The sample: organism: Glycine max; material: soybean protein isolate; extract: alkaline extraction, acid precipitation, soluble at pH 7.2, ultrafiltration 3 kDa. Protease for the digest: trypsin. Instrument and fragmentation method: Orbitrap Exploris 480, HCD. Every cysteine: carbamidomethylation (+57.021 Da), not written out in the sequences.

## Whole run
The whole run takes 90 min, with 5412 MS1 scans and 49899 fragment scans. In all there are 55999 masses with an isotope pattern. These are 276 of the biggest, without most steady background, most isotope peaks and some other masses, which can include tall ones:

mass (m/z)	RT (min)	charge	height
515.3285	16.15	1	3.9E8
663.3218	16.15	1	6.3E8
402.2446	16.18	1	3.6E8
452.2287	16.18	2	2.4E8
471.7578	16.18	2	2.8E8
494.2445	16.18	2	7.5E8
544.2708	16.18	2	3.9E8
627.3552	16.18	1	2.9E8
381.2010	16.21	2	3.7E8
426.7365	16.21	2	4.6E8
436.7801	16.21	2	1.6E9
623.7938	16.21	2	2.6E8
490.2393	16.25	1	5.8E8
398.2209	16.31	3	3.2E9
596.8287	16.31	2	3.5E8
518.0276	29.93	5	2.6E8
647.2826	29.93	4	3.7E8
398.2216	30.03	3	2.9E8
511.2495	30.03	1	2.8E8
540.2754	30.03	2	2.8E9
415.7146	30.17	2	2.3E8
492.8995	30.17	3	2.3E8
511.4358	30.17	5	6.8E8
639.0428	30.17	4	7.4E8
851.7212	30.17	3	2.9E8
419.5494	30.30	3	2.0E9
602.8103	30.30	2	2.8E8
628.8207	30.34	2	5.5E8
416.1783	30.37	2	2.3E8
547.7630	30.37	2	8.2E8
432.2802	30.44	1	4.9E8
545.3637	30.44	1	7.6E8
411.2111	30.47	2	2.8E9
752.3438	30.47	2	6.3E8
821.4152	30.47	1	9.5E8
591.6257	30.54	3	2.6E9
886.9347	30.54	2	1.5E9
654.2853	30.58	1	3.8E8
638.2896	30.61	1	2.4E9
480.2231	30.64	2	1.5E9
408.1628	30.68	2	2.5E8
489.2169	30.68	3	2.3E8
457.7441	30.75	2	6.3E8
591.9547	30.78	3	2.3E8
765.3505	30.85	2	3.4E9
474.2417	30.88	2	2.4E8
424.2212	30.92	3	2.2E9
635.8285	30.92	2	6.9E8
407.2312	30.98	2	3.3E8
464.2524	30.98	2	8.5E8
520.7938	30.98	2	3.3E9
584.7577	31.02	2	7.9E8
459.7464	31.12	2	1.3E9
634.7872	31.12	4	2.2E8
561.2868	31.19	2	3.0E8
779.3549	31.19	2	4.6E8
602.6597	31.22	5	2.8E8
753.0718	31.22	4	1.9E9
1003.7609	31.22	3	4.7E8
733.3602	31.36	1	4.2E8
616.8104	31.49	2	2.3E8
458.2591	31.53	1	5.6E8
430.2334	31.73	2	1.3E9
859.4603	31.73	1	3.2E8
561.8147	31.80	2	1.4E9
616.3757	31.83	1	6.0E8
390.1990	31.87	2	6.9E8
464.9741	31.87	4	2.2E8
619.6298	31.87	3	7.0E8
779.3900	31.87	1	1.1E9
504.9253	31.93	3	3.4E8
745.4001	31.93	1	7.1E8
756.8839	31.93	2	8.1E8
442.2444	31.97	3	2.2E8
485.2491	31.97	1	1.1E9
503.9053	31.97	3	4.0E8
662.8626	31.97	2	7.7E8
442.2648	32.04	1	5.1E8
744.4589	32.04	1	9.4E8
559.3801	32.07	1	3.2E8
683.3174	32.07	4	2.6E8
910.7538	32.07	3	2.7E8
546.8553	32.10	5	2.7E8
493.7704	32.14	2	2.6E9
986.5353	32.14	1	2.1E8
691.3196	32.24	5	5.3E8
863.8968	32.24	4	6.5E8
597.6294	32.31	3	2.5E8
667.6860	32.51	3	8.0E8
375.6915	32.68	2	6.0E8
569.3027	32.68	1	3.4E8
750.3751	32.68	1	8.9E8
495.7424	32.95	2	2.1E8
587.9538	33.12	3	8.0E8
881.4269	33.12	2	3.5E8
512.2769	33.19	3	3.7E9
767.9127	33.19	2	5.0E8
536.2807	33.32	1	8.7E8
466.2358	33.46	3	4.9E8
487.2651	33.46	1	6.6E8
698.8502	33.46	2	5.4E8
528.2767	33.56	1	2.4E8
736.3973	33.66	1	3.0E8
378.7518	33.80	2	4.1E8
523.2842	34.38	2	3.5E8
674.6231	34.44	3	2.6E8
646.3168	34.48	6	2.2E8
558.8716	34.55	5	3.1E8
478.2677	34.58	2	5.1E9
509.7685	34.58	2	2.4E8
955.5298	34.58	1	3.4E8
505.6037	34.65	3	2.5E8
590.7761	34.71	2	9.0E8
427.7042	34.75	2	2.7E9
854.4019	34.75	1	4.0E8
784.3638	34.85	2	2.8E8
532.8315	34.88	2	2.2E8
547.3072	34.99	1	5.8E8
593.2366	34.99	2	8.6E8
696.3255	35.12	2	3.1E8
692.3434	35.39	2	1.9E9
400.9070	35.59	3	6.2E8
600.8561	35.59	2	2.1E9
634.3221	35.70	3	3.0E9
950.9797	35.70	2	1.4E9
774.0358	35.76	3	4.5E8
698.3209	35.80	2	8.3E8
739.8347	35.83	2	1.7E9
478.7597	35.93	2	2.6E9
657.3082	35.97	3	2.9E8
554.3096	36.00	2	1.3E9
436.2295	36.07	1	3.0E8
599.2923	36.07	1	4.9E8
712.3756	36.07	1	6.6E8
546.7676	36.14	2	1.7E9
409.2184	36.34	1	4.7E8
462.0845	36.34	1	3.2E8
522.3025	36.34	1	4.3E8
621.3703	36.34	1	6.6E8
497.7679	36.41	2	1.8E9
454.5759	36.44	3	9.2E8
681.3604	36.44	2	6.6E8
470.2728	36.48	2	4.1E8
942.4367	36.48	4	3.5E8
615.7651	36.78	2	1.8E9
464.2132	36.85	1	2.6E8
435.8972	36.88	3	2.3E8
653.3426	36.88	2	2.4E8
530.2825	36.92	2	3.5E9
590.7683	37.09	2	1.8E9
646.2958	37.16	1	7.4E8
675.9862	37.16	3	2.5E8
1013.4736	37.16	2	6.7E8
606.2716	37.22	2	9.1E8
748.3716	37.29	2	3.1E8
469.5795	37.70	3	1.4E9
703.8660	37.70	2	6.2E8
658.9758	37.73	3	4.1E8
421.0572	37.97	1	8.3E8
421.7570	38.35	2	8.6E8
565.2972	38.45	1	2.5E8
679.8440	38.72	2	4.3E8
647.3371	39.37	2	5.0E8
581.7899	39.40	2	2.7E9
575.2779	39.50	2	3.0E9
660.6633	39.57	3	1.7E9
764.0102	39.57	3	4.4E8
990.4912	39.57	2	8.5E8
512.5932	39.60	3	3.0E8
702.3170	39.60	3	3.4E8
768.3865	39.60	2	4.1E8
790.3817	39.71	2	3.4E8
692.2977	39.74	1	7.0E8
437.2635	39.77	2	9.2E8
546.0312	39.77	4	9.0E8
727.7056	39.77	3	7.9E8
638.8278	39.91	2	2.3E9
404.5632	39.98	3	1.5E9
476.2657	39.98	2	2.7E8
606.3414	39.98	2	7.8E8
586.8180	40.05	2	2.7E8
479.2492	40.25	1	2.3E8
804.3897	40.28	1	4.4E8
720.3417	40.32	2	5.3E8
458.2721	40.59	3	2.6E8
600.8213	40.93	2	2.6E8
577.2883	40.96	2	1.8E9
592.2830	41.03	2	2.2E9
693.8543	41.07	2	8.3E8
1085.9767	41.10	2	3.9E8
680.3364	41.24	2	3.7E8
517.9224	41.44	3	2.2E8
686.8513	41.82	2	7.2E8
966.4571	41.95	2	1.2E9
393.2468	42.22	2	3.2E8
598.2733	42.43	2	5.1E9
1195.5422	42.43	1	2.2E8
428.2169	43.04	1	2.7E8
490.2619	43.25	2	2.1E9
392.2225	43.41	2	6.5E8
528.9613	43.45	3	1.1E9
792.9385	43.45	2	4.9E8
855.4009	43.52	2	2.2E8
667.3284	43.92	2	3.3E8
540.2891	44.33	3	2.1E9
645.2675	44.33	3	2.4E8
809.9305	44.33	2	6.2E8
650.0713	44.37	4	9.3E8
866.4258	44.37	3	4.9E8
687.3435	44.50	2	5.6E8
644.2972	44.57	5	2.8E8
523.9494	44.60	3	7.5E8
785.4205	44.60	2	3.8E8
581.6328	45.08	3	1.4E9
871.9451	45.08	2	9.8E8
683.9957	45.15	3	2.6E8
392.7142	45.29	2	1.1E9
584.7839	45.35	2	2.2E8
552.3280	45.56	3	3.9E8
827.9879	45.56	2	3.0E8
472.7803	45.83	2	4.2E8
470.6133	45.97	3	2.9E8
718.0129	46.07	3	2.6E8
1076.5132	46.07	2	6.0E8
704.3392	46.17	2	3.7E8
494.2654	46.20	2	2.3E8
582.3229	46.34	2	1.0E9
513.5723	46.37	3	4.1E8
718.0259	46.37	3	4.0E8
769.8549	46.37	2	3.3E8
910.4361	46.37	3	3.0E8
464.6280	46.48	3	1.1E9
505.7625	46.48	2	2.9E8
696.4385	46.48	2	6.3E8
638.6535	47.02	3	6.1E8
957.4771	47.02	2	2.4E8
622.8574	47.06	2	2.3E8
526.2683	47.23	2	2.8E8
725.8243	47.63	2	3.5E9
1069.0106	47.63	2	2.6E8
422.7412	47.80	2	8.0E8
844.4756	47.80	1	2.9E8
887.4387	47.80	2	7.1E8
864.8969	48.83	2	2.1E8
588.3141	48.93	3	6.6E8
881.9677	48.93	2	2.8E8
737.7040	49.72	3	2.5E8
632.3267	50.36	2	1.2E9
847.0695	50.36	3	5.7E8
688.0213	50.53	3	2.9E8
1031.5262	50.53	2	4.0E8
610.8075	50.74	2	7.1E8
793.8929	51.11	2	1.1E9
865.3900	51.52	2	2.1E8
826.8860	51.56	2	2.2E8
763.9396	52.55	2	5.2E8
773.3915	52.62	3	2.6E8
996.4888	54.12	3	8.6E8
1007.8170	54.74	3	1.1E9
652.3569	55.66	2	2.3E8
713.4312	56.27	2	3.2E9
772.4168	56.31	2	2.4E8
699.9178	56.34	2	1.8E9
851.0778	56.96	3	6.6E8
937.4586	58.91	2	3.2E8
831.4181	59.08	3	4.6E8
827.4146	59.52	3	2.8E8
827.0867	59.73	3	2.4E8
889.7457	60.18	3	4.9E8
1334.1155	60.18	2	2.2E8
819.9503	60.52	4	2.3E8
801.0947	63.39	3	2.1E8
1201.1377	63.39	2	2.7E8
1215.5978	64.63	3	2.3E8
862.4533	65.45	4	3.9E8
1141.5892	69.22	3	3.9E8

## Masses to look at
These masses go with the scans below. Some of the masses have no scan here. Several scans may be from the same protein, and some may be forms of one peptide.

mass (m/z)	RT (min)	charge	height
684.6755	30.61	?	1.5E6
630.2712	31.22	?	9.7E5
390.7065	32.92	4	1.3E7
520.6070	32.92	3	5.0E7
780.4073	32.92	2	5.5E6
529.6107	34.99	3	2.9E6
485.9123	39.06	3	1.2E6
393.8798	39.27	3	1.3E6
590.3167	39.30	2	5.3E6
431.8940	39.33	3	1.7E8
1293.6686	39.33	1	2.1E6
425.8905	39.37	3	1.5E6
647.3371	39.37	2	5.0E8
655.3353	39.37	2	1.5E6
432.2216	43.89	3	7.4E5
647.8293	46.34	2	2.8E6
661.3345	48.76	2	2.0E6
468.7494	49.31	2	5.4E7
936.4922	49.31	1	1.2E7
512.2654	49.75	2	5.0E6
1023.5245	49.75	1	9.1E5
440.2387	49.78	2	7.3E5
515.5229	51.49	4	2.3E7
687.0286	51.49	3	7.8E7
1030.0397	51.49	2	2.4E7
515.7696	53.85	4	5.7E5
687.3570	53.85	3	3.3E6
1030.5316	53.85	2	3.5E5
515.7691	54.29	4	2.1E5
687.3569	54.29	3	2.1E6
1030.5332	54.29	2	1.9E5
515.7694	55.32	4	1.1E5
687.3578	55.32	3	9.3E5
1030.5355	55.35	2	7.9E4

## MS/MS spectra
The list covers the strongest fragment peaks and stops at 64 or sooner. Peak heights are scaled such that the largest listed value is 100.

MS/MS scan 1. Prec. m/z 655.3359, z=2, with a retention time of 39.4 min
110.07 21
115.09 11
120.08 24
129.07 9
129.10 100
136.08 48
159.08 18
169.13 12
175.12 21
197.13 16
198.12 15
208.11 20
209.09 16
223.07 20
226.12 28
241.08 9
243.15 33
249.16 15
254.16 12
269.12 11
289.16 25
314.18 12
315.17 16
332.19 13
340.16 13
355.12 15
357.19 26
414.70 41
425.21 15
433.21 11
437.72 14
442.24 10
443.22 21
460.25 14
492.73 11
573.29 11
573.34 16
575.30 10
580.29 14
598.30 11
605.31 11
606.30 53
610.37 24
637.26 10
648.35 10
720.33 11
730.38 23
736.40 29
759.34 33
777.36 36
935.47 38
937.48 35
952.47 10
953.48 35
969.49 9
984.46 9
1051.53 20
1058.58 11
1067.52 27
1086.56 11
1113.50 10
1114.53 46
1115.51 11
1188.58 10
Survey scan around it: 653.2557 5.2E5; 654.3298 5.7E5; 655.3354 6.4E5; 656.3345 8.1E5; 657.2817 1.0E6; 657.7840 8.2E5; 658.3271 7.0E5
Fragment assignments: 935.47 [y8-H2O], 953.48 [y8], 243.15 [b2], 226.12 [b2-NH3], 1067.52 [y9], 357.19 [b3], 289.16 [y2], 120.08 [Imm-F], 175.12 [y1], 580.29 [y5], 340.16 [b3-NH3], 433.21 [y4]
Peptide candidates:
1. NKNP(ox)FLFGSNR: 70%
2. other: 30%

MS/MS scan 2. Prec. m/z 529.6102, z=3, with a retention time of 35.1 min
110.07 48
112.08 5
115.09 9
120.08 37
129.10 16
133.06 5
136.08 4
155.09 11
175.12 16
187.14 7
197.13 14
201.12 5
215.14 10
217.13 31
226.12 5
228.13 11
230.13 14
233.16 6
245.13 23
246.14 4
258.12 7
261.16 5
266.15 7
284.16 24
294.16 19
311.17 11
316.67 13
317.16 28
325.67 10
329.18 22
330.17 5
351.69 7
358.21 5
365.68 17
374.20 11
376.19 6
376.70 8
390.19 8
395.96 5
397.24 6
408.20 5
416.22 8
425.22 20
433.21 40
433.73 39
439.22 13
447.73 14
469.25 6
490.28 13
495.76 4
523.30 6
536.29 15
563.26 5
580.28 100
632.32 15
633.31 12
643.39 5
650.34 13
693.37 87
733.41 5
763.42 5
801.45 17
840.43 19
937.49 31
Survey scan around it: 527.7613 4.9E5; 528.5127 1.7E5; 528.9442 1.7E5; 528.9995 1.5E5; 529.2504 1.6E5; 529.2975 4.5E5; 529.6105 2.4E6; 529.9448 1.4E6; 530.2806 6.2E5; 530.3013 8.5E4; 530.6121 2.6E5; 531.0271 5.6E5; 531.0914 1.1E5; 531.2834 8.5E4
Fragment assignments: 580.28 [y5], 693.37 [y6], 110.07 [Imm-H], 433.21 [y4], 120.08 [Imm-F], 217.13 [int. PF-CO], 937.49 [y8], 317.16 [b5-NH3++], 245.13 [int. PF], 840.43 [y7], 294.16 [b2], 365.68 [b6-NH3++], 175.12 [y1], 536.29 [b4], 632.32 [b5-H2O], 447.73 [b7++], 439.22 [b7-NH3++], 650.34 [b5], 316.67 [b5-H2O++], 633.31 [b5-NH3], 374.20 [b6++], 325.67 [b5++], 390.19 [b3-H2O], 469.25 [y8++], 233.16 [int. FL-CO], 376.19 [y3], 563.26 [y5-NH3], 261.16 [int. FL], 358.21 [int. PFL], 408.20 [b3], 495.76 [b8-NH3++]
Peptide candidates:
1. HK(fo)NKNPFLFGSNR: 70%
2. (fo)-HKNKNPFLFGSNR: 20%
Positional isomers that this scan does not fully resolve.

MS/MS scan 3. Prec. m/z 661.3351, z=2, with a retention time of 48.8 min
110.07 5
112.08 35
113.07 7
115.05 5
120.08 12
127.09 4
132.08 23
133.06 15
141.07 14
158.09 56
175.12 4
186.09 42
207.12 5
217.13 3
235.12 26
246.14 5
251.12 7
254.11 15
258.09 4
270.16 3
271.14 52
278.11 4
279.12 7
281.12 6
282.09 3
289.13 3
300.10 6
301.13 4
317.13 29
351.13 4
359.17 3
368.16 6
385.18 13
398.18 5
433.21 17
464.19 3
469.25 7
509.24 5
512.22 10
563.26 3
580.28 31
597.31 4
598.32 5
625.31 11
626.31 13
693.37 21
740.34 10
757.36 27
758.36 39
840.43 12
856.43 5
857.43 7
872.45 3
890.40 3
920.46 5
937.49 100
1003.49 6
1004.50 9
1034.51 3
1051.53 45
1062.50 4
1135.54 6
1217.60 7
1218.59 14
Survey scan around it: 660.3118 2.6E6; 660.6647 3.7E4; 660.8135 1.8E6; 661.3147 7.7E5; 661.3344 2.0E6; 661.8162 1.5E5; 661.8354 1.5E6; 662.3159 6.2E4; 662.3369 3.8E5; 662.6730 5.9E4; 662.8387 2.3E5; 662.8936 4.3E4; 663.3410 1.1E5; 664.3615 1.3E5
Fragment assignments: 937.49 [y8], 158.09 [y1-NH3], 271.14 [b2], 1051.53 [y9], 580.28 [y5], 693.37 [y6], 433.21 [y4], 254.11 [b2-NH3], 385.18 [b3], 120.08 [Imm-F], 840.43 [y7], 469.25 [y8++], 368.16 [b3-NH3], 920.46 [y8-NH3], 175.12 [y1], 1034.51 [y9-NH3], 563.26 [y5-NH3], 359.17 [y3-NH3]
Peptide candidates:
1. NK(fo)NPFLFGSNR: 90%

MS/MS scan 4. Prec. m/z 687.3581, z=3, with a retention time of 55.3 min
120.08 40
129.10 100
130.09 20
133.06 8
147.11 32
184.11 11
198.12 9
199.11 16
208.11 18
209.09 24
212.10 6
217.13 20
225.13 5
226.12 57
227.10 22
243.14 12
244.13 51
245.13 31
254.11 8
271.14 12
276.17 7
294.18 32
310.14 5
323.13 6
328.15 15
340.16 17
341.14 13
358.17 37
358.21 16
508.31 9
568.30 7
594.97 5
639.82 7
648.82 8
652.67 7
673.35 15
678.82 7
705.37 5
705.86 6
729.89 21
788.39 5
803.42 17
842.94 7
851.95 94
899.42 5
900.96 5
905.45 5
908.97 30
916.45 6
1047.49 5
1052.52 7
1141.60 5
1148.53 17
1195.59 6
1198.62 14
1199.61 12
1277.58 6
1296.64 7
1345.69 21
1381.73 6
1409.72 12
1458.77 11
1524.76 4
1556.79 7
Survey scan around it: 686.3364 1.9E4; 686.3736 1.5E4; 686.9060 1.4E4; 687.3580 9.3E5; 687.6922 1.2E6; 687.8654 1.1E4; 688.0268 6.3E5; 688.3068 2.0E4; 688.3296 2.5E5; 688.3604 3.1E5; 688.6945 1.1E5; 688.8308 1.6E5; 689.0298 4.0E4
Fragment assignments: 129.10 [y1-H2O], 851.95 [y14++], 226.12 [b2-H2O], 244.13 [b2], 120.08 [Imm-F], 358.17 [b3], 294.18 [y2], 147.11 [y1], 245.13 [int. PF], 908.97 [y15++], 227.10 [b2-NH3], 1345.69 [y11], 729.89 [y12++], 130.09 [y1-NH3], 217.13 [int. PF-CO], 803.42 [y13++], 340.16 [b3-H2O], 358.21 [int. PFL], 673.35 [y11++], 1198.62 [y10], 341.14 [b3-NH3], 243.14 [int. KN], 1458.77 [y12], 184.11 [int. NP-CO], 508.31 [y4], 568.30 [y14+++], 842.94 [y14-H2O++], 276.17 [y2-H2O], 212.10 [int. NP], 1141.60 [y9]
Peptide candidates:
1. N(deam)KNPFLFGSNRFETLFK: 85%
2. NKN(deam)PFLFGSNRFETLFK: 5%
Positional isomers that this scan does not fully resolve.

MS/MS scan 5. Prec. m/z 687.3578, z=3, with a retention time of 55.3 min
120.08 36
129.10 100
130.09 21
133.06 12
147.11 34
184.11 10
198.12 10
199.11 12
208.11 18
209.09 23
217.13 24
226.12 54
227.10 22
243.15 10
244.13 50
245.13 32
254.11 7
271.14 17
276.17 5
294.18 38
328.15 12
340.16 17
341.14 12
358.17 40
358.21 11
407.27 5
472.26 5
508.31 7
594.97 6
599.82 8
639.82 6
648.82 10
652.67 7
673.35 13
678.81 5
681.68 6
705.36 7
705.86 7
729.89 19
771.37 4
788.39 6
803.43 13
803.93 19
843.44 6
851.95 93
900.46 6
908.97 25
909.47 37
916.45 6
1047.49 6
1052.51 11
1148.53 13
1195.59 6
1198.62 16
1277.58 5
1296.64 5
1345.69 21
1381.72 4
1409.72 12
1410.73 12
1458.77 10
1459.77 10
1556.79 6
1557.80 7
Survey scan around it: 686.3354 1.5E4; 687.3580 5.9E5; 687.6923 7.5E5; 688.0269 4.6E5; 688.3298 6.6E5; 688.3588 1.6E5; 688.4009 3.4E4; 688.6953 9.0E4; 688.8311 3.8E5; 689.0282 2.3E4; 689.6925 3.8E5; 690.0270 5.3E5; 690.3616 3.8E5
Same precursor as scan 4 and at about the same time. Recurring here: that scan's y10, y11, y11++, y12, y12++, y13++, y14++ and y15++.
Fragment assignments: 129.10 [y1-H2O], 851.95 [y14++], 226.12 [b2-H2O], 244.13 [b2], 358.17 [b3], 294.18 [y2], 909.47 [y15++ M+1], 120.08 [Imm-F], 147.11 [y1], 245.13 [int. PF], 908.97 [y15++], 217.13 [int. PF-CO], 227.10 [b2-NH3], 130.09 [y1-NH3], 1345.69 [y11], 729.89 [y12++], 803.93 [y13++ M+1], 340.16 [b3-H2O], 1198.62 [y10], 803.43 [y13++], 673.35 [y11++], 341.14 [b3-NH3], 358.21 [int. PFL], 1459.77 [y12 M+1], 243.15 [int. KN], 1458.77 [y12], 599.82 [y10++], 508.31 [y4], 843.44 [y14-NH3++], 681.68 [parent-NH3+++], 900.46 [y15-NH3++], 407.27 [y3], 276.17 [y2-H2O], 472.26 [int. NPFL]
Peptide candidates:
1. N(deam)KNPFLFGSNRFETLFK: 75%
2. NKN(deam)PFLFGSNRFETLFK: 20%
Positional isomers that this scan does not fully resolve.

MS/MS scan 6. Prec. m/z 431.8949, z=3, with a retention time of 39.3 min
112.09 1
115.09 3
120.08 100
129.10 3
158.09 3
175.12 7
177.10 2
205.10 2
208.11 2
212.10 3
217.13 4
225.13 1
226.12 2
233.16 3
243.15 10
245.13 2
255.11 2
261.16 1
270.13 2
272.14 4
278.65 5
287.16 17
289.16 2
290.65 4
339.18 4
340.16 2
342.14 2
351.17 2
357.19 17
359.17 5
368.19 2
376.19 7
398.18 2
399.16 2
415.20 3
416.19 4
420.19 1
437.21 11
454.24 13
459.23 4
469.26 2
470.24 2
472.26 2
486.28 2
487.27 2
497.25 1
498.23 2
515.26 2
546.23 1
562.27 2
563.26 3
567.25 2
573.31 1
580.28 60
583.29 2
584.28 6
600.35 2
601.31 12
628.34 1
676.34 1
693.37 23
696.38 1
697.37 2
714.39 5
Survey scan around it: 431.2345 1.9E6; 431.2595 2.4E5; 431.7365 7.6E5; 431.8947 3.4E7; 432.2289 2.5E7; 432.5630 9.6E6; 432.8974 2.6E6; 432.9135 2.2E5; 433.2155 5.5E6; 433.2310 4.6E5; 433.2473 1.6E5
Compared with scan 3, the neutral mass is about 27.99 Da lighter. The peaks in common include that scan's y1, y5 and y6. Moved by the same mass: that scan's b2 to 243.15, b3 to 357.19.
Fragment assignments: 120.08 [Imm-F], 580.28 [y5], 693.37 [y6], 357.19 [b3], 454.24 [b4], 601.31 [b5], 437.21 [b4-NH3], 243.15 [b2], 175.12 [y1], 376.19 [y3], 584.28 [b5-NH3], 359.17 [y3-NH3], 714.39 [b6], 272.14 [y2-NH3], 416.19 [y4-NH3], 217.13 [int. PF-CO], 290.65 [y5++], 339.18 [b3-H2O], 563.26 [y5-NH3], 233.16 [int. FL-CO], 158.09 [y1-NH3], 212.10 [int. NP], 415.20 [y4-H2O], 205.10 [int. FG], 487.27 [int. KNPF], 697.37 [b6-NH3], 226.12 [b2-NH3], 245.13 [int. PF], 340.16 [b3-NH3], 289.16 [y2], 562.27 [y5-H2O], 208.11 [y4-H2O++], 583.29 [b5-H2O], 472.26 [int. NPFL], 177.10 [int. FG-CO], 112.09 [Imm-R-NH3], 573.31 [a5], 696.38 [b6-H2O], 676.34 [y6-NH3], 261.16 [int. FL], 225.13 [b2-H2O]
Peptide candidates:
1. NKNPFLFGSNR: 99%

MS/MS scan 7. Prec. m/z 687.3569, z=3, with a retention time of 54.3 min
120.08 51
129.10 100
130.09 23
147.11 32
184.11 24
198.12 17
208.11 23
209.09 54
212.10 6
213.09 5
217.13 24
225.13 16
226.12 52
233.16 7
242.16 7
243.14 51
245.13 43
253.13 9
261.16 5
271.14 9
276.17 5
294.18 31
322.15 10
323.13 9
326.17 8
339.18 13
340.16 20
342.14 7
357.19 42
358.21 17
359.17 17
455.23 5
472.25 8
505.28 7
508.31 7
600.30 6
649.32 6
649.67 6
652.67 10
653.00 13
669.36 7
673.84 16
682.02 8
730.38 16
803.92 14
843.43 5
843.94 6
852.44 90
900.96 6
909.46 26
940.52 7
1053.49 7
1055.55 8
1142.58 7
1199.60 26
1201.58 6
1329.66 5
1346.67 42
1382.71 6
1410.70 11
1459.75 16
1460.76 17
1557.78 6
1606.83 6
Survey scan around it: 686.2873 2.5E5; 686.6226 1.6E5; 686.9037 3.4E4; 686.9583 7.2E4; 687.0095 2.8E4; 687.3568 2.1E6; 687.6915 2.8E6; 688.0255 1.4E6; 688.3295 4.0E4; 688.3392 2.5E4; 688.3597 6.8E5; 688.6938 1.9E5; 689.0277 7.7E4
The same precursor as scan 4. A modification may sit on another residue here, which would move the fragments between the two sites. The peaks in common include that scan's y1, y2 and y4.
Fragment assignments: 129.10 [y1-H2O], 852.44 [y14++], 226.12 [b2-NH3], 120.08 [Imm-F], 243.14 [b2], 245.13 [int. PF], 1346.67 [y11], 357.19 [b3], 147.11 [y1], 294.18 [y2], 1199.60 [y10], 909.46 [y15++], 217.13 [int. PF-CO], 184.11 [int. NP-CO], 130.09 [y1-NH3], 340.16 [b3-NH3], 1460.76 [y12 M+1], 358.21 [int. PFL], 359.17 [int. NPF], 1459.75 [y12], 673.84 [y11++], 730.38 [y12++], 225.13 [b2-H2O], 803.92 [y13++], 339.18 [b3-H2O], 472.25 [int. NPFL], 1055.55 [y8], 940.52 [y7], 505.28 [int. PFLF], 233.16 [int. FL-CO], 1142.58 [y9], 508.31 [y4], 900.96 [y15-NH3++], 212.10 [int. NP], 600.30 [y10++], 1606.83 [y13], 843.94 [y14-H2O++ M+1], 261.16 [int. FL], 843.43 [y14-H2O++], 276.17 [y2-H2O]
Peptide candidates:
1. NKNPFLFGSN(deam)RFETLFK: 98%

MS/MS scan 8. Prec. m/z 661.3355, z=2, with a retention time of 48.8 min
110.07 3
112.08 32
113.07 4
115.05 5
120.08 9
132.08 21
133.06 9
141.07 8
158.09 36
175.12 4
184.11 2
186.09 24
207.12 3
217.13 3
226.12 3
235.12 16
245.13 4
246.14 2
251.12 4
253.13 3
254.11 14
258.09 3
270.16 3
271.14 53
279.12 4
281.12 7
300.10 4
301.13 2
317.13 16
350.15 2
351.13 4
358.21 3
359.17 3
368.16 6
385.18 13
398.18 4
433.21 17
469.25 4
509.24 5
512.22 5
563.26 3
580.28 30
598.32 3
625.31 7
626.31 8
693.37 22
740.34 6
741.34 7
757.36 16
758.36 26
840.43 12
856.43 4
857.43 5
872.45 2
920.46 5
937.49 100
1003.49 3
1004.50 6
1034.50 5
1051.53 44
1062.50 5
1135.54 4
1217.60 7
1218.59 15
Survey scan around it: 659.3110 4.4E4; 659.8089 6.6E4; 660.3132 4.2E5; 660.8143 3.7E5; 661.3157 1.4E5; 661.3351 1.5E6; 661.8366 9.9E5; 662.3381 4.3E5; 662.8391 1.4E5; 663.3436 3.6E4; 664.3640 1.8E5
Same precursor as scan 3 and at about the same time. Shared peaks include scan 3's y1, y4, y5, y6, y7, y8, y8++ and y9.
Fragment assignments: 937.49 [y8], 271.14 [b2], 1051.53 [y9], 158.09 [y1-NH3], 580.28 [y5], 693.37 [y6], 433.21 [y4], 254.11 [b2-NH3], 385.18 [b3], 840.43 [y7], 120.08 [Imm-F], 368.16 [b3-NH3], 920.46 [y8-NH3], 1034.50 [y9-NH3], 469.25 [y8++], 245.13 [int. PF], 175.12 [y1], 359.17 [y3-NH3], 217.13 [int. PF-CO], 563.26 [y5-NH3], 358.21 [int. PFL], 253.13 [b2-H2O]
Peptide candidates:
1. NK(fo)NPFLFGSNR: 90%

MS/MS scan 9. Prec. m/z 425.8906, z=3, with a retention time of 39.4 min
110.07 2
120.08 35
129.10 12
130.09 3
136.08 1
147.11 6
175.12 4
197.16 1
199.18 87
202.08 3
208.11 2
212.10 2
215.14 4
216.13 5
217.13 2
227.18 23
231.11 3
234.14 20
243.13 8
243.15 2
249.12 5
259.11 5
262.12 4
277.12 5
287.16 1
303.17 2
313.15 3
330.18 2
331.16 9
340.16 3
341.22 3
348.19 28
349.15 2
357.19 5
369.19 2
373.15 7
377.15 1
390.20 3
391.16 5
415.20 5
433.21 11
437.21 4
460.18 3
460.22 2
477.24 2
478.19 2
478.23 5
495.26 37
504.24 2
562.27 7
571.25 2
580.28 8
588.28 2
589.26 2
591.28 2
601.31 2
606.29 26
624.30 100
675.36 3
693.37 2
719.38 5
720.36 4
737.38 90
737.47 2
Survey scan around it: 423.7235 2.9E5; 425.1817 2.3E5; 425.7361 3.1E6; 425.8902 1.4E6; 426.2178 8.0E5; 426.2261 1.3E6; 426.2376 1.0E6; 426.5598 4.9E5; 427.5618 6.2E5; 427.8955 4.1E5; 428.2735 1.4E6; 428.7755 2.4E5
Fragment assignments: none made
Peptide candidates: no peptide assigned

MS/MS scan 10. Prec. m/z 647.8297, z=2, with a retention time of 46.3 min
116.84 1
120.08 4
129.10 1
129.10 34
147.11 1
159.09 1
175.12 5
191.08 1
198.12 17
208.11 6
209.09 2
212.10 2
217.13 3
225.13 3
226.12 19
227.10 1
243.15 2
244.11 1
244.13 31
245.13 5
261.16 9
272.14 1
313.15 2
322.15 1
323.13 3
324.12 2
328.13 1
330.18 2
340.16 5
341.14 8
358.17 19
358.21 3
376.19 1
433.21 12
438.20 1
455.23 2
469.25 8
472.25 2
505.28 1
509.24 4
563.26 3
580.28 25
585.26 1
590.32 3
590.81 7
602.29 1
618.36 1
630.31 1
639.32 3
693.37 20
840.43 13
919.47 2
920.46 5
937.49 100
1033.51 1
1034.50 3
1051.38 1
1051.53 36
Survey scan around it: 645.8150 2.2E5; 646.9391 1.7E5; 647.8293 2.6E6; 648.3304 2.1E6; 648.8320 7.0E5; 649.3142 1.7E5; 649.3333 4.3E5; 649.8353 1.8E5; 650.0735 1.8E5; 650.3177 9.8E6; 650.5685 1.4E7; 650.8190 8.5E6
Compared with scan 6, the neutral mass is about 0.98 Da heavier. The peaks in common include that scan's y1, y3, y5 and y6. Moved by the same mass: scan 6's b2 to 244.13, b3 to 358.17, b4 to 455.23, b5 to 602.29.
Fragment assignments: 937.49 [y8], 1051.53 [y9], 244.13 [b2], 580.28 [y5], 693.37 [y6], 226.12 [b2-H2O], 358.17 [b3], 840.43 [y7], 433.21 [y4], 469.25 [y8++], 341.14 [b3-NH3], 340.16 [b3-H2O], 920.46 [y8-NH3], 175.12 [y1], 245.13 [int. PF], 120.08 [Imm-F], 217.13 [int. PF-CO], 590.32 [y10++], 1034.50 [y9-NH3], 358.21 [int. PFL], 639.32 [parent-NH3++], 563.26 [y5-NH3], 455.23 [b4], 243.15 [int. KN], 472.25 [int. NPFL], 330.18 [a3], 919.47 [b8], 212.10 [int. NP], 376.19 [y3], 227.10 [b2-NH3], 1033.51 [y9-H2O], 438.20 [b4-NH3], 505.28 [int. PFLF], 585.26 [b5-NH3], 272.14 [y2-NH3], 602.29 [b5]
Peptide candidates:
1. N(deam)KNPFLFGSNR: 95%

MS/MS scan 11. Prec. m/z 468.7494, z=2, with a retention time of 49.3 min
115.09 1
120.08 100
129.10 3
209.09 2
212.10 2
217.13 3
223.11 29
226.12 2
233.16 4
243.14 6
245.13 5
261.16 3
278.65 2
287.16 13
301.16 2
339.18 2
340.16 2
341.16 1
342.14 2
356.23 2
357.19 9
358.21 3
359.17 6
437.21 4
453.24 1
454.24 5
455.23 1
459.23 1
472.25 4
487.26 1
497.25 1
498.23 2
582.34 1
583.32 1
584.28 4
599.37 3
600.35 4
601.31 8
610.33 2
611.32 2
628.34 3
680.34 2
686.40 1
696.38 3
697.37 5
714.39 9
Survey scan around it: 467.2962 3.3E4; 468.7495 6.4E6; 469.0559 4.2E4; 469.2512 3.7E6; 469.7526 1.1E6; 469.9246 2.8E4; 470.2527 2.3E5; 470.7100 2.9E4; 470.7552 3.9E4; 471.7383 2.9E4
Against scan 6, the neutral mass is about 357.18 Da lighter. Recurring here: scan 6's b2, b3, b4, b5 and b6. Moved by the same mass: scan 6's y5 to 223.11 (y2 here).
Fragment assignments: 120.08 [Imm-F], 223.11 [y2], 714.39 [b6], 357.19 [b3], 601.31 [b5], 359.17 [int. NPF], 243.14 [b2], 454.24 [b4], 245.13 [int. PF], 697.37 [b6-NH3], 233.16 [int. FL-CO], 584.28 [b5-NH3], 437.21 [b4-NH3], 472.25 [int. NPFL], 358.21 [int. PFL], 217.13 [int. PF-CO], 261.16 [int. FL], 696.38 [b6-H2O], 212.10 [int. NP], 226.12 [b2-NH3], 340.16 [b3-NH3], 301.16 [b5++], 339.18 [b3-H2O], 686.40 [a6], 487.26 [int. KNPF]
Peptide candidates:
1. NKNPFLFG: 98%

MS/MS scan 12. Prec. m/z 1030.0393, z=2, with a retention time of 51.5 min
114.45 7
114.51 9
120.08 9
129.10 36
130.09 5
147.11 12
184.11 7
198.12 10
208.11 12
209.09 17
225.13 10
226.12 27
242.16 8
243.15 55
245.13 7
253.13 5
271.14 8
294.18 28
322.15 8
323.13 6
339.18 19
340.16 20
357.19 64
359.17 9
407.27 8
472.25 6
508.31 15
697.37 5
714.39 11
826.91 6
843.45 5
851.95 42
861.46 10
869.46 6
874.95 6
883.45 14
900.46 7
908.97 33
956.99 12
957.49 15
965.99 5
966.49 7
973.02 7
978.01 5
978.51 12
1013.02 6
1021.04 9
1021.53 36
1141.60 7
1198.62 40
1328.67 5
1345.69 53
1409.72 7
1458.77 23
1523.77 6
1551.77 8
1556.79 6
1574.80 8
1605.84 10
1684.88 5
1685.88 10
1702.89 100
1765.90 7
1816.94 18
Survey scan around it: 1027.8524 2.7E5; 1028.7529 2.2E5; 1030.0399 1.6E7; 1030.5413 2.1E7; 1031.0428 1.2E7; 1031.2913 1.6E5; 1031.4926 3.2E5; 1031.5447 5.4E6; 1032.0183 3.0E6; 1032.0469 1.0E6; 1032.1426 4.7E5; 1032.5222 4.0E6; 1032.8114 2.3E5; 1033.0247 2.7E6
Compared with scan 7, this peptide measures about 0.98 Da lighter. Recurring here: scan 7's b2, b3, y1, y2 and y4. Moved by the same mass: that scan's y9 to 1141.60, y10 to 1198.62, y11 to 1345.69, y12 to 1458.77, y13 to 1605.84.
Fragment assignments: 1702.89 [y14], 357.19 [b3], 243.15 [b2], 1345.69 [y11], 851.95 [y14++], 1198.62 [y10], 129.10 [y1-H2O], 1021.53 [parent-NH3++], 908.97 [y15++], 294.18 [y2], 226.12 [b2-NH3], 1458.77 [y12], 340.16 [b3-NH3], 339.18 [b3-H2O], 1816.94 [y15], 957.49 [b16++ M+1], 508.31 [y4], 883.45 [b15++], 956.99 [b16++], 147.11 [y1], 714.39 [b6], 1605.84 [y13], 861.46 [b7], 225.13 [b2-H2O], 1685.88 [y14-NH3], 1021.04 [parent-H2O++], 120.08 [Imm-F], 359.17 [int. NPF], 1551.77 [b13], 407.27 [y3], 245.13 [int. PF], 1141.60 [y9], 973.02 [y16++], 1765.90 [b15], 874.95 [b15-NH3++], 472.25 [int. NPFL], 826.91 [b14++], 1523.77 [a13], 1328.67 [y11-NH3], 130.09 [y1-NH3], 843.45 [b7-H2O], 1684.88 [y14-H2O], 697.37 [b6-NH3]
Peptide candidates:
1. NKNPFLFGSNRFETLFK: 99%

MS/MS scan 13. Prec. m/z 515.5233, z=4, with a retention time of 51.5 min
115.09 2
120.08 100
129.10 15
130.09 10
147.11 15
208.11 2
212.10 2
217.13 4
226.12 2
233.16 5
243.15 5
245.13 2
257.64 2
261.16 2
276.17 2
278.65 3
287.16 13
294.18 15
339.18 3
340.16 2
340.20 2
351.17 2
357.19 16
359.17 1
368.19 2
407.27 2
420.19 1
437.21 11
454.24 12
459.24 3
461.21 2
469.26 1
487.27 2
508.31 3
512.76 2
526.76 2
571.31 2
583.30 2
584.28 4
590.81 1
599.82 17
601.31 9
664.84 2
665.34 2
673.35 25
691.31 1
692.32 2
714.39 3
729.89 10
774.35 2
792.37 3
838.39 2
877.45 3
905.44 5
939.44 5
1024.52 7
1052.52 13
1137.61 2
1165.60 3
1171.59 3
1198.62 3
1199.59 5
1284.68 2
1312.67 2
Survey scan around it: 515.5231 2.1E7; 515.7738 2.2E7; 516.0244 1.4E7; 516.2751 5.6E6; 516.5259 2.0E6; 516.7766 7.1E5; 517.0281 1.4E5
Same neutral mass as scan 12, in a different charge state and at about the same time. Shared peaks include scan 12's b2, b3, b6, y1, y2, y3, y4 and y10.
Fragment assignments: 120.08 [Imm-F], 673.35 [y11++], 599.82 [y10++], 357.19 [b3], 129.10 [y1-H2O], 147.11 [y1], 294.18 [y2], 454.24 [b4], 437.21 [b4-NH3], 130.09 [y1-NH3], 729.89 [y12++], 601.31 [b5], 233.16 [int. FL-CO], 243.15 [b2], 584.28 [b5-NH3], 217.13 [int. PF-CO], 714.39 [b6], 339.18 [b3-H2O], 1198.62 [y10], 508.31 [y4], 261.16 [int. FL], 212.10 [int. NP], 276.17 [y2-H2O], 226.12 [b2-NH3], 245.13 [int. PF], 571.31 [y9++], 583.30 [b5-H2O], 407.27 [y3], 340.16 [b3-NH3], 340.20 [int. KNP], 359.17 [int. NPF], 590.81 [y10-H2O++]
Peptide candidates:
1. NKNPFLFGSNRFETLFK: 99%

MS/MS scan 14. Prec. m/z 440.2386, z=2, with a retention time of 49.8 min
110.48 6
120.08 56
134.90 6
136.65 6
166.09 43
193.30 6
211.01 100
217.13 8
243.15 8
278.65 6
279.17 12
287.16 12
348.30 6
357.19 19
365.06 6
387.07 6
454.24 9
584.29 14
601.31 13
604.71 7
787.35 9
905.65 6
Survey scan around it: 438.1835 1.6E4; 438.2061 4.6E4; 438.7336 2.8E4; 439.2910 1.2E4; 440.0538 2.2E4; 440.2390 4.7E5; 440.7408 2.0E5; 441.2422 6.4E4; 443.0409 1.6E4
Against scan 11, this peptide measures about 57.02 Da lighter. Shared peaks include scan 11's b2, b3, b4 and b5. Shifted by that mass: that scan's y2 to 166.09 (y1 here).
Fragment assignments: 120.08 [Imm-F], 166.09 [y1], 357.19 [b3], 584.29 [b5-NH3], 601.31 [b5], 279.17 [y2], 454.24 [b4], 243.15 [b2]
Peptide candidates:
1. NKNPFLF: 99%

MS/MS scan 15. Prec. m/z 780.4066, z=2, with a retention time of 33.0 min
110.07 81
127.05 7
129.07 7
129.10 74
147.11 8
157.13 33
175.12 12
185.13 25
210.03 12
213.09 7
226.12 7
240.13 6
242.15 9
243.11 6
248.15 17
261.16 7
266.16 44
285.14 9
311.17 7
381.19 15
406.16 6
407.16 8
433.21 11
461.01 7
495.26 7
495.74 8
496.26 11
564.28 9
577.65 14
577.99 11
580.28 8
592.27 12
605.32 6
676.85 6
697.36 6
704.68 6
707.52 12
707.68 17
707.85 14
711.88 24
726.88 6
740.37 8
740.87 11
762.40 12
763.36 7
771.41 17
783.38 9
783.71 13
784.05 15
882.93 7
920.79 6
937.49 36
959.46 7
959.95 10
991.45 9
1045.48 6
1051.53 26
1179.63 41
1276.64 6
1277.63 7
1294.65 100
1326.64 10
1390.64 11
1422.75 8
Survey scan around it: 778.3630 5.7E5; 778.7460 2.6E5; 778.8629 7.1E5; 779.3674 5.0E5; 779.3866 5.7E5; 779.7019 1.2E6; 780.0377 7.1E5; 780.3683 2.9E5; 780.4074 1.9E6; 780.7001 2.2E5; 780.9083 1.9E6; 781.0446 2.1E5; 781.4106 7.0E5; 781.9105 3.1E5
Compared with scan 10, this peptide measures about 265.15 Da heavier. The peaks in common include scan 10's y1, y4, y5, y8 and y9.
Fragment assignments: 1294.65 [y11], 110.07 [Imm-H], 266.16 [b2], 1179.63 [y10], 937.49 [y8], 1051.53 [y9], 711.88 [y12++], 248.15 [b2-H2O], 771.41 [parent-H2O++], 381.19 [b3], 175.12 [y1], 433.21 [y4], 580.28 [y5], 1422.75 [y12], 1277.63 [y11-NH3], 605.32 [b5-H2O], 1276.64 [y11-H2O]
Peptide candidates:
1. HKN(deam)KNPFLFGSNR: 99%

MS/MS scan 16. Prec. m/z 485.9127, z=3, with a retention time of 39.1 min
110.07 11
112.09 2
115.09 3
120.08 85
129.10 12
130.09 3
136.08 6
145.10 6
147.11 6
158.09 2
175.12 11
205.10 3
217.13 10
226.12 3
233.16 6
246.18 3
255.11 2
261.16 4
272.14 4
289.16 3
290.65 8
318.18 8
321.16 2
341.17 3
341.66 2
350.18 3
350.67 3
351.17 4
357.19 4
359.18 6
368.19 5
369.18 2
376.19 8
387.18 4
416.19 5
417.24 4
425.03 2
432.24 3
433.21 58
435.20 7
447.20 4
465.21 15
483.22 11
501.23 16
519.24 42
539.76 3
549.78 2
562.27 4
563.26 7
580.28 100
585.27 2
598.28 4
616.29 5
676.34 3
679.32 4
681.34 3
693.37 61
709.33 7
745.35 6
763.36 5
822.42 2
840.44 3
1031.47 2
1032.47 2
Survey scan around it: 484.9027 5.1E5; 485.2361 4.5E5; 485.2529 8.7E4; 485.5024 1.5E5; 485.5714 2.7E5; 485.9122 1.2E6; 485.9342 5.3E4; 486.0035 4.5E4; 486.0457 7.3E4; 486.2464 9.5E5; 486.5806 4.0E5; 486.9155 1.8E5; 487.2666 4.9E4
Against scan 6, the neutral mass is about 162.05 Da heavier. Recurring here: scan 6's y1, y2, y3, y5, y5++ and y6. Moved by the same mass: scan 6's b3 to 519.24, b4 to 616.29, b5 to 763.36.
Fragment assignments: 580.28 [y5], 120.08 [Imm-F], 693.37 [y6], 433.21 [y4], 519.24 [b3], 501.23 [b3-H2O], 175.12 [y1], 290.65 [y5++], 376.19 [y3], 563.26 [y5-NH3], 233.16 [int. FL-CO], 745.35 [b5-H2O], 763.36 [b5], 416.19 [y4-NH3], 616.29 [b4], 272.14 [y2-NH3], 598.28 [b4-H2O], 387.18 [b2-H2O], 261.16 [int. FL], 676.34 [y6-NH3], 840.44 [y7], 205.10 [int. FG], 289.16 [y2], 112.09 [Imm-R-NH3], 158.09 [y1-NH3]
Peptide candidates:
1. NK(hex)NPFLFGSNR: 60%
2. other: 40%

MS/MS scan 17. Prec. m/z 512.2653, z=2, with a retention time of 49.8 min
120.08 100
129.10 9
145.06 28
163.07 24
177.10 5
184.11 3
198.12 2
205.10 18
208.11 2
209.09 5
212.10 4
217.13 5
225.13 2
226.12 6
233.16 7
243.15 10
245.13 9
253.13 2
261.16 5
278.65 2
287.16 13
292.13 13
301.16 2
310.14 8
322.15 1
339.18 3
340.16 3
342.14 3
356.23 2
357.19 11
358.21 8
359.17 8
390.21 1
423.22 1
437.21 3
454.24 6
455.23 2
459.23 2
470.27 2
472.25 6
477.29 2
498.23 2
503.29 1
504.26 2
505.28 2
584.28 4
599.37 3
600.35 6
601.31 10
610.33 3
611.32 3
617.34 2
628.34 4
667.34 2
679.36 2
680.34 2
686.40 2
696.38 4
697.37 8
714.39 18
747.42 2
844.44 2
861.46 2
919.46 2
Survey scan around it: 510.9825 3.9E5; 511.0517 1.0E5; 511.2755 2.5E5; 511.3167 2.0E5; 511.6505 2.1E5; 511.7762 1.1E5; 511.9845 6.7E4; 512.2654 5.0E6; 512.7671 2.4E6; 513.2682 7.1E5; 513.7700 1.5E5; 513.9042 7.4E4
Compared with scan 11, this peptide measures about 87.03 Da heavier. Recurring here: that scan's b2, b3, b4, b5, b5++ and b6. Moved by the same mass: that scan's y2 to 310.14 (y3 here).
Fragment assignments: 120.08 [Imm-F], 145.06 [y2-H2O], 163.07 [y2], 714.39 [b6], 205.10 [int. FG], 292.13 [y3-H2O], 357.19 [b3], 601.31 [b5], 243.15 [b2], 245.13 [int. PF], 359.17 [int. NPF], 310.14 [y3], 358.21 [int. PFL], 697.37 [b6-NH3], 233.16 [int. FL-CO], 472.25 [int. NPFL], 454.24 [b4], 226.12 [b2-NH3], 261.16 [int. FL], 177.10 [int. FG-CO], 217.13 [int. PF-CO], 696.38 [b6-H2O], 584.28 [b5-NH3], 212.10 [int. NP], 340.16 [b3-NH3], 437.21 [b4-NH3], 339.18 [b3-H2O], 184.11 [int. NP-CO], 301.16 [b5++], 667.34 [y6], 861.46 [b7], 844.44 [b7-NH3], 505.28 [int. PFLF], 225.13 [b2-H2O], 686.40 [a6], 423.22 [y4]
Peptide candidates:
1. NKNPFLFGS: 99%

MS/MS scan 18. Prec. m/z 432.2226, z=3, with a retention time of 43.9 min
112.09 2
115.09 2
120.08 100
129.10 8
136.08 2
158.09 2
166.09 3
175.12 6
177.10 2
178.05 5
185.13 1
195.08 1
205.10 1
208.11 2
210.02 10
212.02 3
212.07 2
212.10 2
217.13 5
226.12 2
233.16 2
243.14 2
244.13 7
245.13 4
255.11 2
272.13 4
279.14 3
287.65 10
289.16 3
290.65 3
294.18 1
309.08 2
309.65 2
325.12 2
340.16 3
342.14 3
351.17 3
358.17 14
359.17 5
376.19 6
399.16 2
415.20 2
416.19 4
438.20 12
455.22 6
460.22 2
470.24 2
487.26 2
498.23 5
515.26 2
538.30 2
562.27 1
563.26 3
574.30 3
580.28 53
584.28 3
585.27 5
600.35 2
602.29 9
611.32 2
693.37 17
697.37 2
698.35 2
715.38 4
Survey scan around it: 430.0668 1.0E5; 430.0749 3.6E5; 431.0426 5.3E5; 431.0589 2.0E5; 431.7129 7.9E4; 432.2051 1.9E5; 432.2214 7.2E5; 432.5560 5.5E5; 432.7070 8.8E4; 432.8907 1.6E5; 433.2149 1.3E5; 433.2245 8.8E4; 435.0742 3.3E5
The same neutral mass as scan 10, at another charge, but 2 min earlier. A modification may sit on another residue here, which would move the fragments between the two sites. Shared peaks include that scan's b3, b4, b5, y1, y3, y5 and y6.
Fragment assignments: 120.08 [Imm-F], 580.28 [y5], 693.37 [y6], 358.17 [b3], 438.20 [b4-NH3], 602.29 [b5], 244.13 [int. KN(deam)], 175.12 [y1], 376.19 [y3], 455.22 [b4], 359.17 [y3-NH3], 585.27 [b5-NH3], 217.13 [int. PF-CO], 416.19 [y4-NH3], 245.13 [int. PF], 272.13 [y2-NH3], 715.38 [b6], 563.26 [y5-NH3], 584.28 [b5-H2O], 290.65 [y5++], 340.16 [b3-H2O], 289.16 [y2], 574.30 [a5], 208.11 [y4-H2O++], 158.09 [y1-NH3], 415.20 [y4-H2O], 112.09 [Imm-R-NH3], 226.12 [b2-NH3], 698.35 [b6-NH3], 177.10 [int. FG-CO], 697.37 [b6-H2O], 243.14 [b2], 562.27 [y5-H2O], 205.10 [int. FG]
Peptide candidates:
1. NKN(deam)PFLFGSNR: 70%
2. N(deam)KNPFLFGSNR: 30%
Positional isomers that this scan does not fully resolve.

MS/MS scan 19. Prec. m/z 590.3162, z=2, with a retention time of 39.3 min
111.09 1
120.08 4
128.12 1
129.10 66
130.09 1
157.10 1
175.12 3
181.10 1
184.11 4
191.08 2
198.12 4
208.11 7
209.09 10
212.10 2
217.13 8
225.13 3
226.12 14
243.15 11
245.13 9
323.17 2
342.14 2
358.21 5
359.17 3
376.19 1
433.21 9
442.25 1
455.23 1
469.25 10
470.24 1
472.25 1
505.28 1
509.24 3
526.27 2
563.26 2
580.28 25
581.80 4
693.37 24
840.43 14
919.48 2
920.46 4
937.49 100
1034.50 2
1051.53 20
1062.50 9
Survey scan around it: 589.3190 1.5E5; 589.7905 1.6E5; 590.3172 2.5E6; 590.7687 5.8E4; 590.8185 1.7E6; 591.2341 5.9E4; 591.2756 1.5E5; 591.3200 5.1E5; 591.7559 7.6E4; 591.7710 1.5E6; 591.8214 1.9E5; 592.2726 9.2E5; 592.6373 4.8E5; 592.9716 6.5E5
Against scan 6, this peptide measures about 114.05 Da lighter. The peaks in common include scan 6's y1, y3, y5 and y6. Moved by the same mass: that scan's b3 to 243.15 (b2 here).
Fragment assignments: 937.49 [y8], 580.28 [y5], 693.37 [y6], 1051.53 [y9], 226.12 [b2-NH3], 840.43 [y7], 243.15 [b2], 469.25 [y8++], 433.21 [y4], 245.13 [int. PF], 217.13 [int. PF-CO], 358.21 [int. PFL], 120.08 [Imm-F], 920.46 [y8-NH3], 581.80 [parent-NH3++], 184.11 [int. NP-CO], 175.12 [y1], 359.17 [y3-NH3], 225.13 [b2-H2O], 212.10 [int. NP], 323.17 [b3-NH3], 563.26 [y5-NH3], 1034.50 [y9-NH3], 919.48 [y8-H2O], 526.27 [y9++], 470.24 [b4-NH3], 376.19 [y3], 472.25 [int. NPFL], 505.28 [int. PFLF]
Peptide candidates:
1. KNPFLFGSNR: 99%

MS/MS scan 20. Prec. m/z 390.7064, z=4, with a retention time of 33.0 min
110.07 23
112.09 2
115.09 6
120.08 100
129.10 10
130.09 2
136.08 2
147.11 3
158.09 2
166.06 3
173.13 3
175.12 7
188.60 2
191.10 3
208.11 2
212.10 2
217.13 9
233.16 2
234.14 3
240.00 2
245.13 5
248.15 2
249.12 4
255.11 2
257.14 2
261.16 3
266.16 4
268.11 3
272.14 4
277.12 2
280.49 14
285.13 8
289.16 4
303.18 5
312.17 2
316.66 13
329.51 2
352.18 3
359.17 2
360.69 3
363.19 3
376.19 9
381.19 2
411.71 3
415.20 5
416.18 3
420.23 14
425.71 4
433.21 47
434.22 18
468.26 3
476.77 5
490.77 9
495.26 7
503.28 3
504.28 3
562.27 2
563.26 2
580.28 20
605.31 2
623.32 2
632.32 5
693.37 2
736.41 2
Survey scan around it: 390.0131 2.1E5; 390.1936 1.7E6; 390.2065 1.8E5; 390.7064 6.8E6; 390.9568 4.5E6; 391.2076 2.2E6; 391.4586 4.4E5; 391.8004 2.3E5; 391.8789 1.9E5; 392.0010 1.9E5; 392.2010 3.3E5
Same neutral mass as scan 15, in a different charge state and at about the same time. Recurring here: scan 15's b2, b3, y1, y4 and y5.
Fragment assignments: 120.08 [Imm-F], 433.21 [y4], 110.07 [Imm-H], 580.28 [y5], 434.22 [b7++], 490.77 [b8++], 217.13 [int. PF-CO], 376.19 [y3], 175.12 [y1], 245.13 [int. PF], 415.20 [y4-H2O], 289.16 [y2], 266.16 [b2], 272.14 [y2-NH3], 425.71 [b7-NH3++], 411.71 [y7-H2O++], 360.69 [b6++], 416.18 [y4-NH3], 191.10 [b3++], 352.18 [b6-NH3++], 312.17 [b5++], 693.37 [y6], 359.17 [y3-NH3], 623.32 [b5], 381.19 [b3], 562.27 [y5-H2O], 605.31 [b5-H2O], 563.26 [y5-NH3], 158.09 [y1-NH3], 208.11 [y4-H2O++], 248.15 [b2-H2O], 112.09 [Imm-R-NH3], 212.10 [int. NP], 188.60 [y3++]
Peptide candidates:
1. HKN(deam)KNPFLFGSNR: 85%
2. HKNKN(deam)PFLFGSNR: 15%
Positional isomers that this scan does not fully resolve.

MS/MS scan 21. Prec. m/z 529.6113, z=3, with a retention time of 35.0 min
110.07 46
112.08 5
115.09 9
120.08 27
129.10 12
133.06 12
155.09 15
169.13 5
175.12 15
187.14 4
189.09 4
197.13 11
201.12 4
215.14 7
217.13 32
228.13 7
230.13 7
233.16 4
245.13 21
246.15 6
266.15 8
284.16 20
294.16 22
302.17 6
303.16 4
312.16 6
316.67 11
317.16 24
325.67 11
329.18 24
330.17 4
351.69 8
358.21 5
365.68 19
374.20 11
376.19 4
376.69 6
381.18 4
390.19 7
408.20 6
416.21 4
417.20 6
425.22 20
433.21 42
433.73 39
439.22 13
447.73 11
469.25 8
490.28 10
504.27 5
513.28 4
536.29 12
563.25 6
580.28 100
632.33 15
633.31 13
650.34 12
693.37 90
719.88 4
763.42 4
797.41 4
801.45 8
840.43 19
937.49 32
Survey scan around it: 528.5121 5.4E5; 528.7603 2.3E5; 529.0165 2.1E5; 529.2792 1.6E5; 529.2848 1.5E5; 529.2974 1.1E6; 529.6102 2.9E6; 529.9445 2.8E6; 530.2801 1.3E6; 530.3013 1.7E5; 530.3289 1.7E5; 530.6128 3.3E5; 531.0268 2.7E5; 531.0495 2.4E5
Against scan 8, this peptide measures about 265.16 Da heavier. The peaks in common include that scan's y1, y4, y5, y6, y7, y8 and y8++. Shifted by that mass: scan 8's b2 to 536.29 (b4 here), b3 to 650.34 (b5 here).
Fragment assignments: 580.28 [y5], 693.37 [y6], 110.07 [Imm-H], 433.21 [y4], 937.49 [y8], 217.13 [int. PF-CO], 120.08 [Imm-F], 317.16 [b5-NH3++], 294.16 [b2], 245.13 [int. PF], 840.43 [y7], 365.68 [b6-NH3++], 632.33 [b5-H2O], 175.12 [y1], 439.22 [b7-NH3++], 633.31 [b5-NH3], 536.29 [b4], 650.34 [b5], 374.20 [b6++], 316.67 [b5-H2O++], 447.73 [b7++], 325.67 [b5++], 469.25 [y8++], 390.19 [b3-H2O], 563.25 [y5-NH3], 408.20 [b3], 358.21 [int. PFL], 504.27 [b8++], 513.28 [int. K(fo)NKN], 376.19 [y3]
Peptide candidates:
1. HK(fo)NKNPFLFGSNR: 70%
2. (fo)-HKNKNPFLFGSNR: 15%
Positional isomers that this scan does not fully resolve.

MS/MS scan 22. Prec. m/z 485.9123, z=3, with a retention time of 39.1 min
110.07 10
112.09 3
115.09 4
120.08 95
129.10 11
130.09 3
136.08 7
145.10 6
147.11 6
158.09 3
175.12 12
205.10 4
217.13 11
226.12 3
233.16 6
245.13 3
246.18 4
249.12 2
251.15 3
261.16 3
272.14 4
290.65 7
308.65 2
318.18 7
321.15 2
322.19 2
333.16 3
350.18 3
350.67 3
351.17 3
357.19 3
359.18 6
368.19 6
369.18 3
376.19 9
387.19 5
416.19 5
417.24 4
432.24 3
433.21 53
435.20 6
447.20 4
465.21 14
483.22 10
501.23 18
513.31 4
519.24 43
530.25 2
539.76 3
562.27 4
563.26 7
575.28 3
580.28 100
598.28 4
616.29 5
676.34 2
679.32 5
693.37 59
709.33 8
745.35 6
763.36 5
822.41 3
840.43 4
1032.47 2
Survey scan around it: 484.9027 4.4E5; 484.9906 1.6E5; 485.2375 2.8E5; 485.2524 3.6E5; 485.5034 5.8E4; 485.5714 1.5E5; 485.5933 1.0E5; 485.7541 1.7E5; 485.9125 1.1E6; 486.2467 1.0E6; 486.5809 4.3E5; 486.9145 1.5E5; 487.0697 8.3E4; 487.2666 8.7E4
Relative to scan 6, this peptide measures about 162.05 Da heavier. The peaks in common include scan 6's y1, y3, y5, y5++ and y6. Moved by the same mass: scan 6's b3 to 519.24, b4 to 616.29, b5 to 763.36.
Fragment assignments: 580.28 [y5], 120.08 [Imm-F], 693.37 [y6], 433.21 [y4], 519.24 [b3], 501.23 [b3-H2O], 175.12 [y1], 217.13 [int. PF-CO], 376.19 [y3], 290.65 [y5++], 563.26 [y5-NH3], 745.35 [b5-H2O], 233.16 [int. FL-CO], 763.36 [b5], 416.19 [y4-NH3], 387.19 [b2-H2O], 616.29 [b4], 272.14 [y2-NH3], 598.28 [b4-H2O], 840.43 [y7], 205.10 [int. FG], 261.16 [int. FL], 158.09 [y1-NH3], 575.28 [b9-H2O++], 245.13 [int. PF], 112.09 [Imm-R-NH3], 308.65 [b4++], 676.34 [y6-NH3]
Peptide candidates:
1. NK(hex)NPFLFGSNR: 50%
2. other: 50%

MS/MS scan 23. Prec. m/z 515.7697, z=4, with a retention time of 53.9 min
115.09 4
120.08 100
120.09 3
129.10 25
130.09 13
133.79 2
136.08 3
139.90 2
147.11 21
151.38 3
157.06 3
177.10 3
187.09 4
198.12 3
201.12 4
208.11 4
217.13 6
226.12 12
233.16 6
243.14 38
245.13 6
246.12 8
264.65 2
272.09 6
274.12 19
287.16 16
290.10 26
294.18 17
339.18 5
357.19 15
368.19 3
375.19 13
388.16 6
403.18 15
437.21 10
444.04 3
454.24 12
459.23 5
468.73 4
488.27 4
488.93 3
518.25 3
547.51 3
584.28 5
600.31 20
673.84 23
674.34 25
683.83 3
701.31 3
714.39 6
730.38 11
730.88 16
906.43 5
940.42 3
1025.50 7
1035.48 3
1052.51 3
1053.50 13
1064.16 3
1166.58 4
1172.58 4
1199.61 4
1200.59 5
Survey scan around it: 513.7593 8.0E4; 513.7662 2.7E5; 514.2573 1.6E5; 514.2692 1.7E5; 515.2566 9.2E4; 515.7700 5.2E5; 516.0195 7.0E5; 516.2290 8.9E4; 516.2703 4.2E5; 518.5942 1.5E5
Same neutral mass as scan 7, in a different charge state and at about the same time. Recurring here: that scan's b2, b3, y1, y2, y10, y10++, y11++ and y12++.
Fragment assignments: 120.08 [Imm-F], 243.14 [b2], 674.34 [y11++ M+1], 129.10 [y1-H2O], 673.84 [y11++], 147.11 [y1], 600.31 [y10++], 294.18 [y2], 730.88 [y12++ M+1], 357.19 [b3], 130.09 [y1-NH3], 226.12 [b2-NH3], 454.24 [b4], 730.38 [y12++], 437.21 [b4-NH3], 245.13 [int. PF], 714.39 [b6], 217.13 [int. PF-CO], 339.18 [b3-H2O], 584.28 [b5-NH3], 1199.61 [y10]
Peptide candidates:
1. NKNPFLFGSN(deam)RFETLFK: 85%
2. other: 15%

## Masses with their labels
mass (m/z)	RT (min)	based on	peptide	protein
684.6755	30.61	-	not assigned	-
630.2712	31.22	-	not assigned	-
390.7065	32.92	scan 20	HKN(deam)KNPFLFGSNR (site uncertain)	CG-3
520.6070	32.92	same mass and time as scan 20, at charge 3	HKN(deam)KNPFLFGSNR (site uncertain)	CG-3
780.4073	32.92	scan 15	HKN(deam)KNPFLFGSNR	CG-3
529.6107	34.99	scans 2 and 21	HK(fo)NKNPFLFGSNR (site uncertain)	CG-3
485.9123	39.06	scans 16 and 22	NK(hex)NPFLFGSNR (uncertain)	CG-3, if the peptide is right
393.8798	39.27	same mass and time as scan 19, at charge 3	KNPFLFGSNR	CG-3
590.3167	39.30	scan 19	KNPFLFGSNR	CG-3
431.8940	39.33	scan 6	NKNPFLFGSNR	CG-3
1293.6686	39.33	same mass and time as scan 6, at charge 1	NKNPFLFGSNR	CG-3
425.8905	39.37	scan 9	not assigned	-
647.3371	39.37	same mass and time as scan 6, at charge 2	NKNPFLFGSNR	CG-3
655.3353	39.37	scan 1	NKNP(ox)FLFGSNR (uncertain)	CG-3, if the peptide is right
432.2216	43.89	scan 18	NKN(deam)PFLFGSNR (site uncertain)	CG-3
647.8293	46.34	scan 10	N(deam)KNPFLFGSNR	CG-3
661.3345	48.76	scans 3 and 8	NK(fo)NPFLFGSNR	CG-3
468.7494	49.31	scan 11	NKNPFLFG	CG-3
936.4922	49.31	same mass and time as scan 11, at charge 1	NKNPFLFG	CG-3
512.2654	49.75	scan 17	NKNPFLFGS	CG-3
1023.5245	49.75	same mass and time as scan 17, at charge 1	NKNPFLFGS	CG-3
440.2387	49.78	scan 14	NKNPFLF	CG-3
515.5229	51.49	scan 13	NKNPFLFGSNRFETLFK	CG-3
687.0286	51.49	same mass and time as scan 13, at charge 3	NKNPFLFGSNRFETLFK	CG-3
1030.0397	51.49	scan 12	NKNPFLFGSNRFETLFK	CG-3
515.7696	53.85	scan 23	NKNPFLFGSN(deam)RFETLFK	CG-3
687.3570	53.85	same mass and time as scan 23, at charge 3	NKNPFLFGSN(deam)RFETLFK	CG-3
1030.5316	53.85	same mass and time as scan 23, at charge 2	NKNPFLFGSN(deam)RFETLFK	CG-3
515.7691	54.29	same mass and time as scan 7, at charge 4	NKNPFLFGSN(deam)RFETLFK	CG-3
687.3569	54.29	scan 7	NKNPFLFGSN(deam)RFETLFK	CG-3
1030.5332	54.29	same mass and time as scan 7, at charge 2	NKNPFLFGSN(deam)RFETLFK	CG-3
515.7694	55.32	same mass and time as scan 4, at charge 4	N(deam)KNPFLFGSNRFETLFK (site uncertain)	CG-3
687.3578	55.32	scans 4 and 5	N(deam)KNPFLFGSNRFETLFK (site uncertain)	CG-3
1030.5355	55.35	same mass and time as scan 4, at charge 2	N(deam)KNPFLFGSNRFETLFK (site uncertain)	CG-3

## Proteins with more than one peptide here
- Scans 2, 3, 4, 5, 6, 7, 8, 10, 11, 12, 13, 14, 15, 17, 18, 19, 20, 21 and 23: 7 peptides of Beta-conglycinin alpha subunit 1 (CG-3, P0DO16). These scans cover residues 190-208 of its 605 residues. Scans 1, 16 and 22 may belong here too.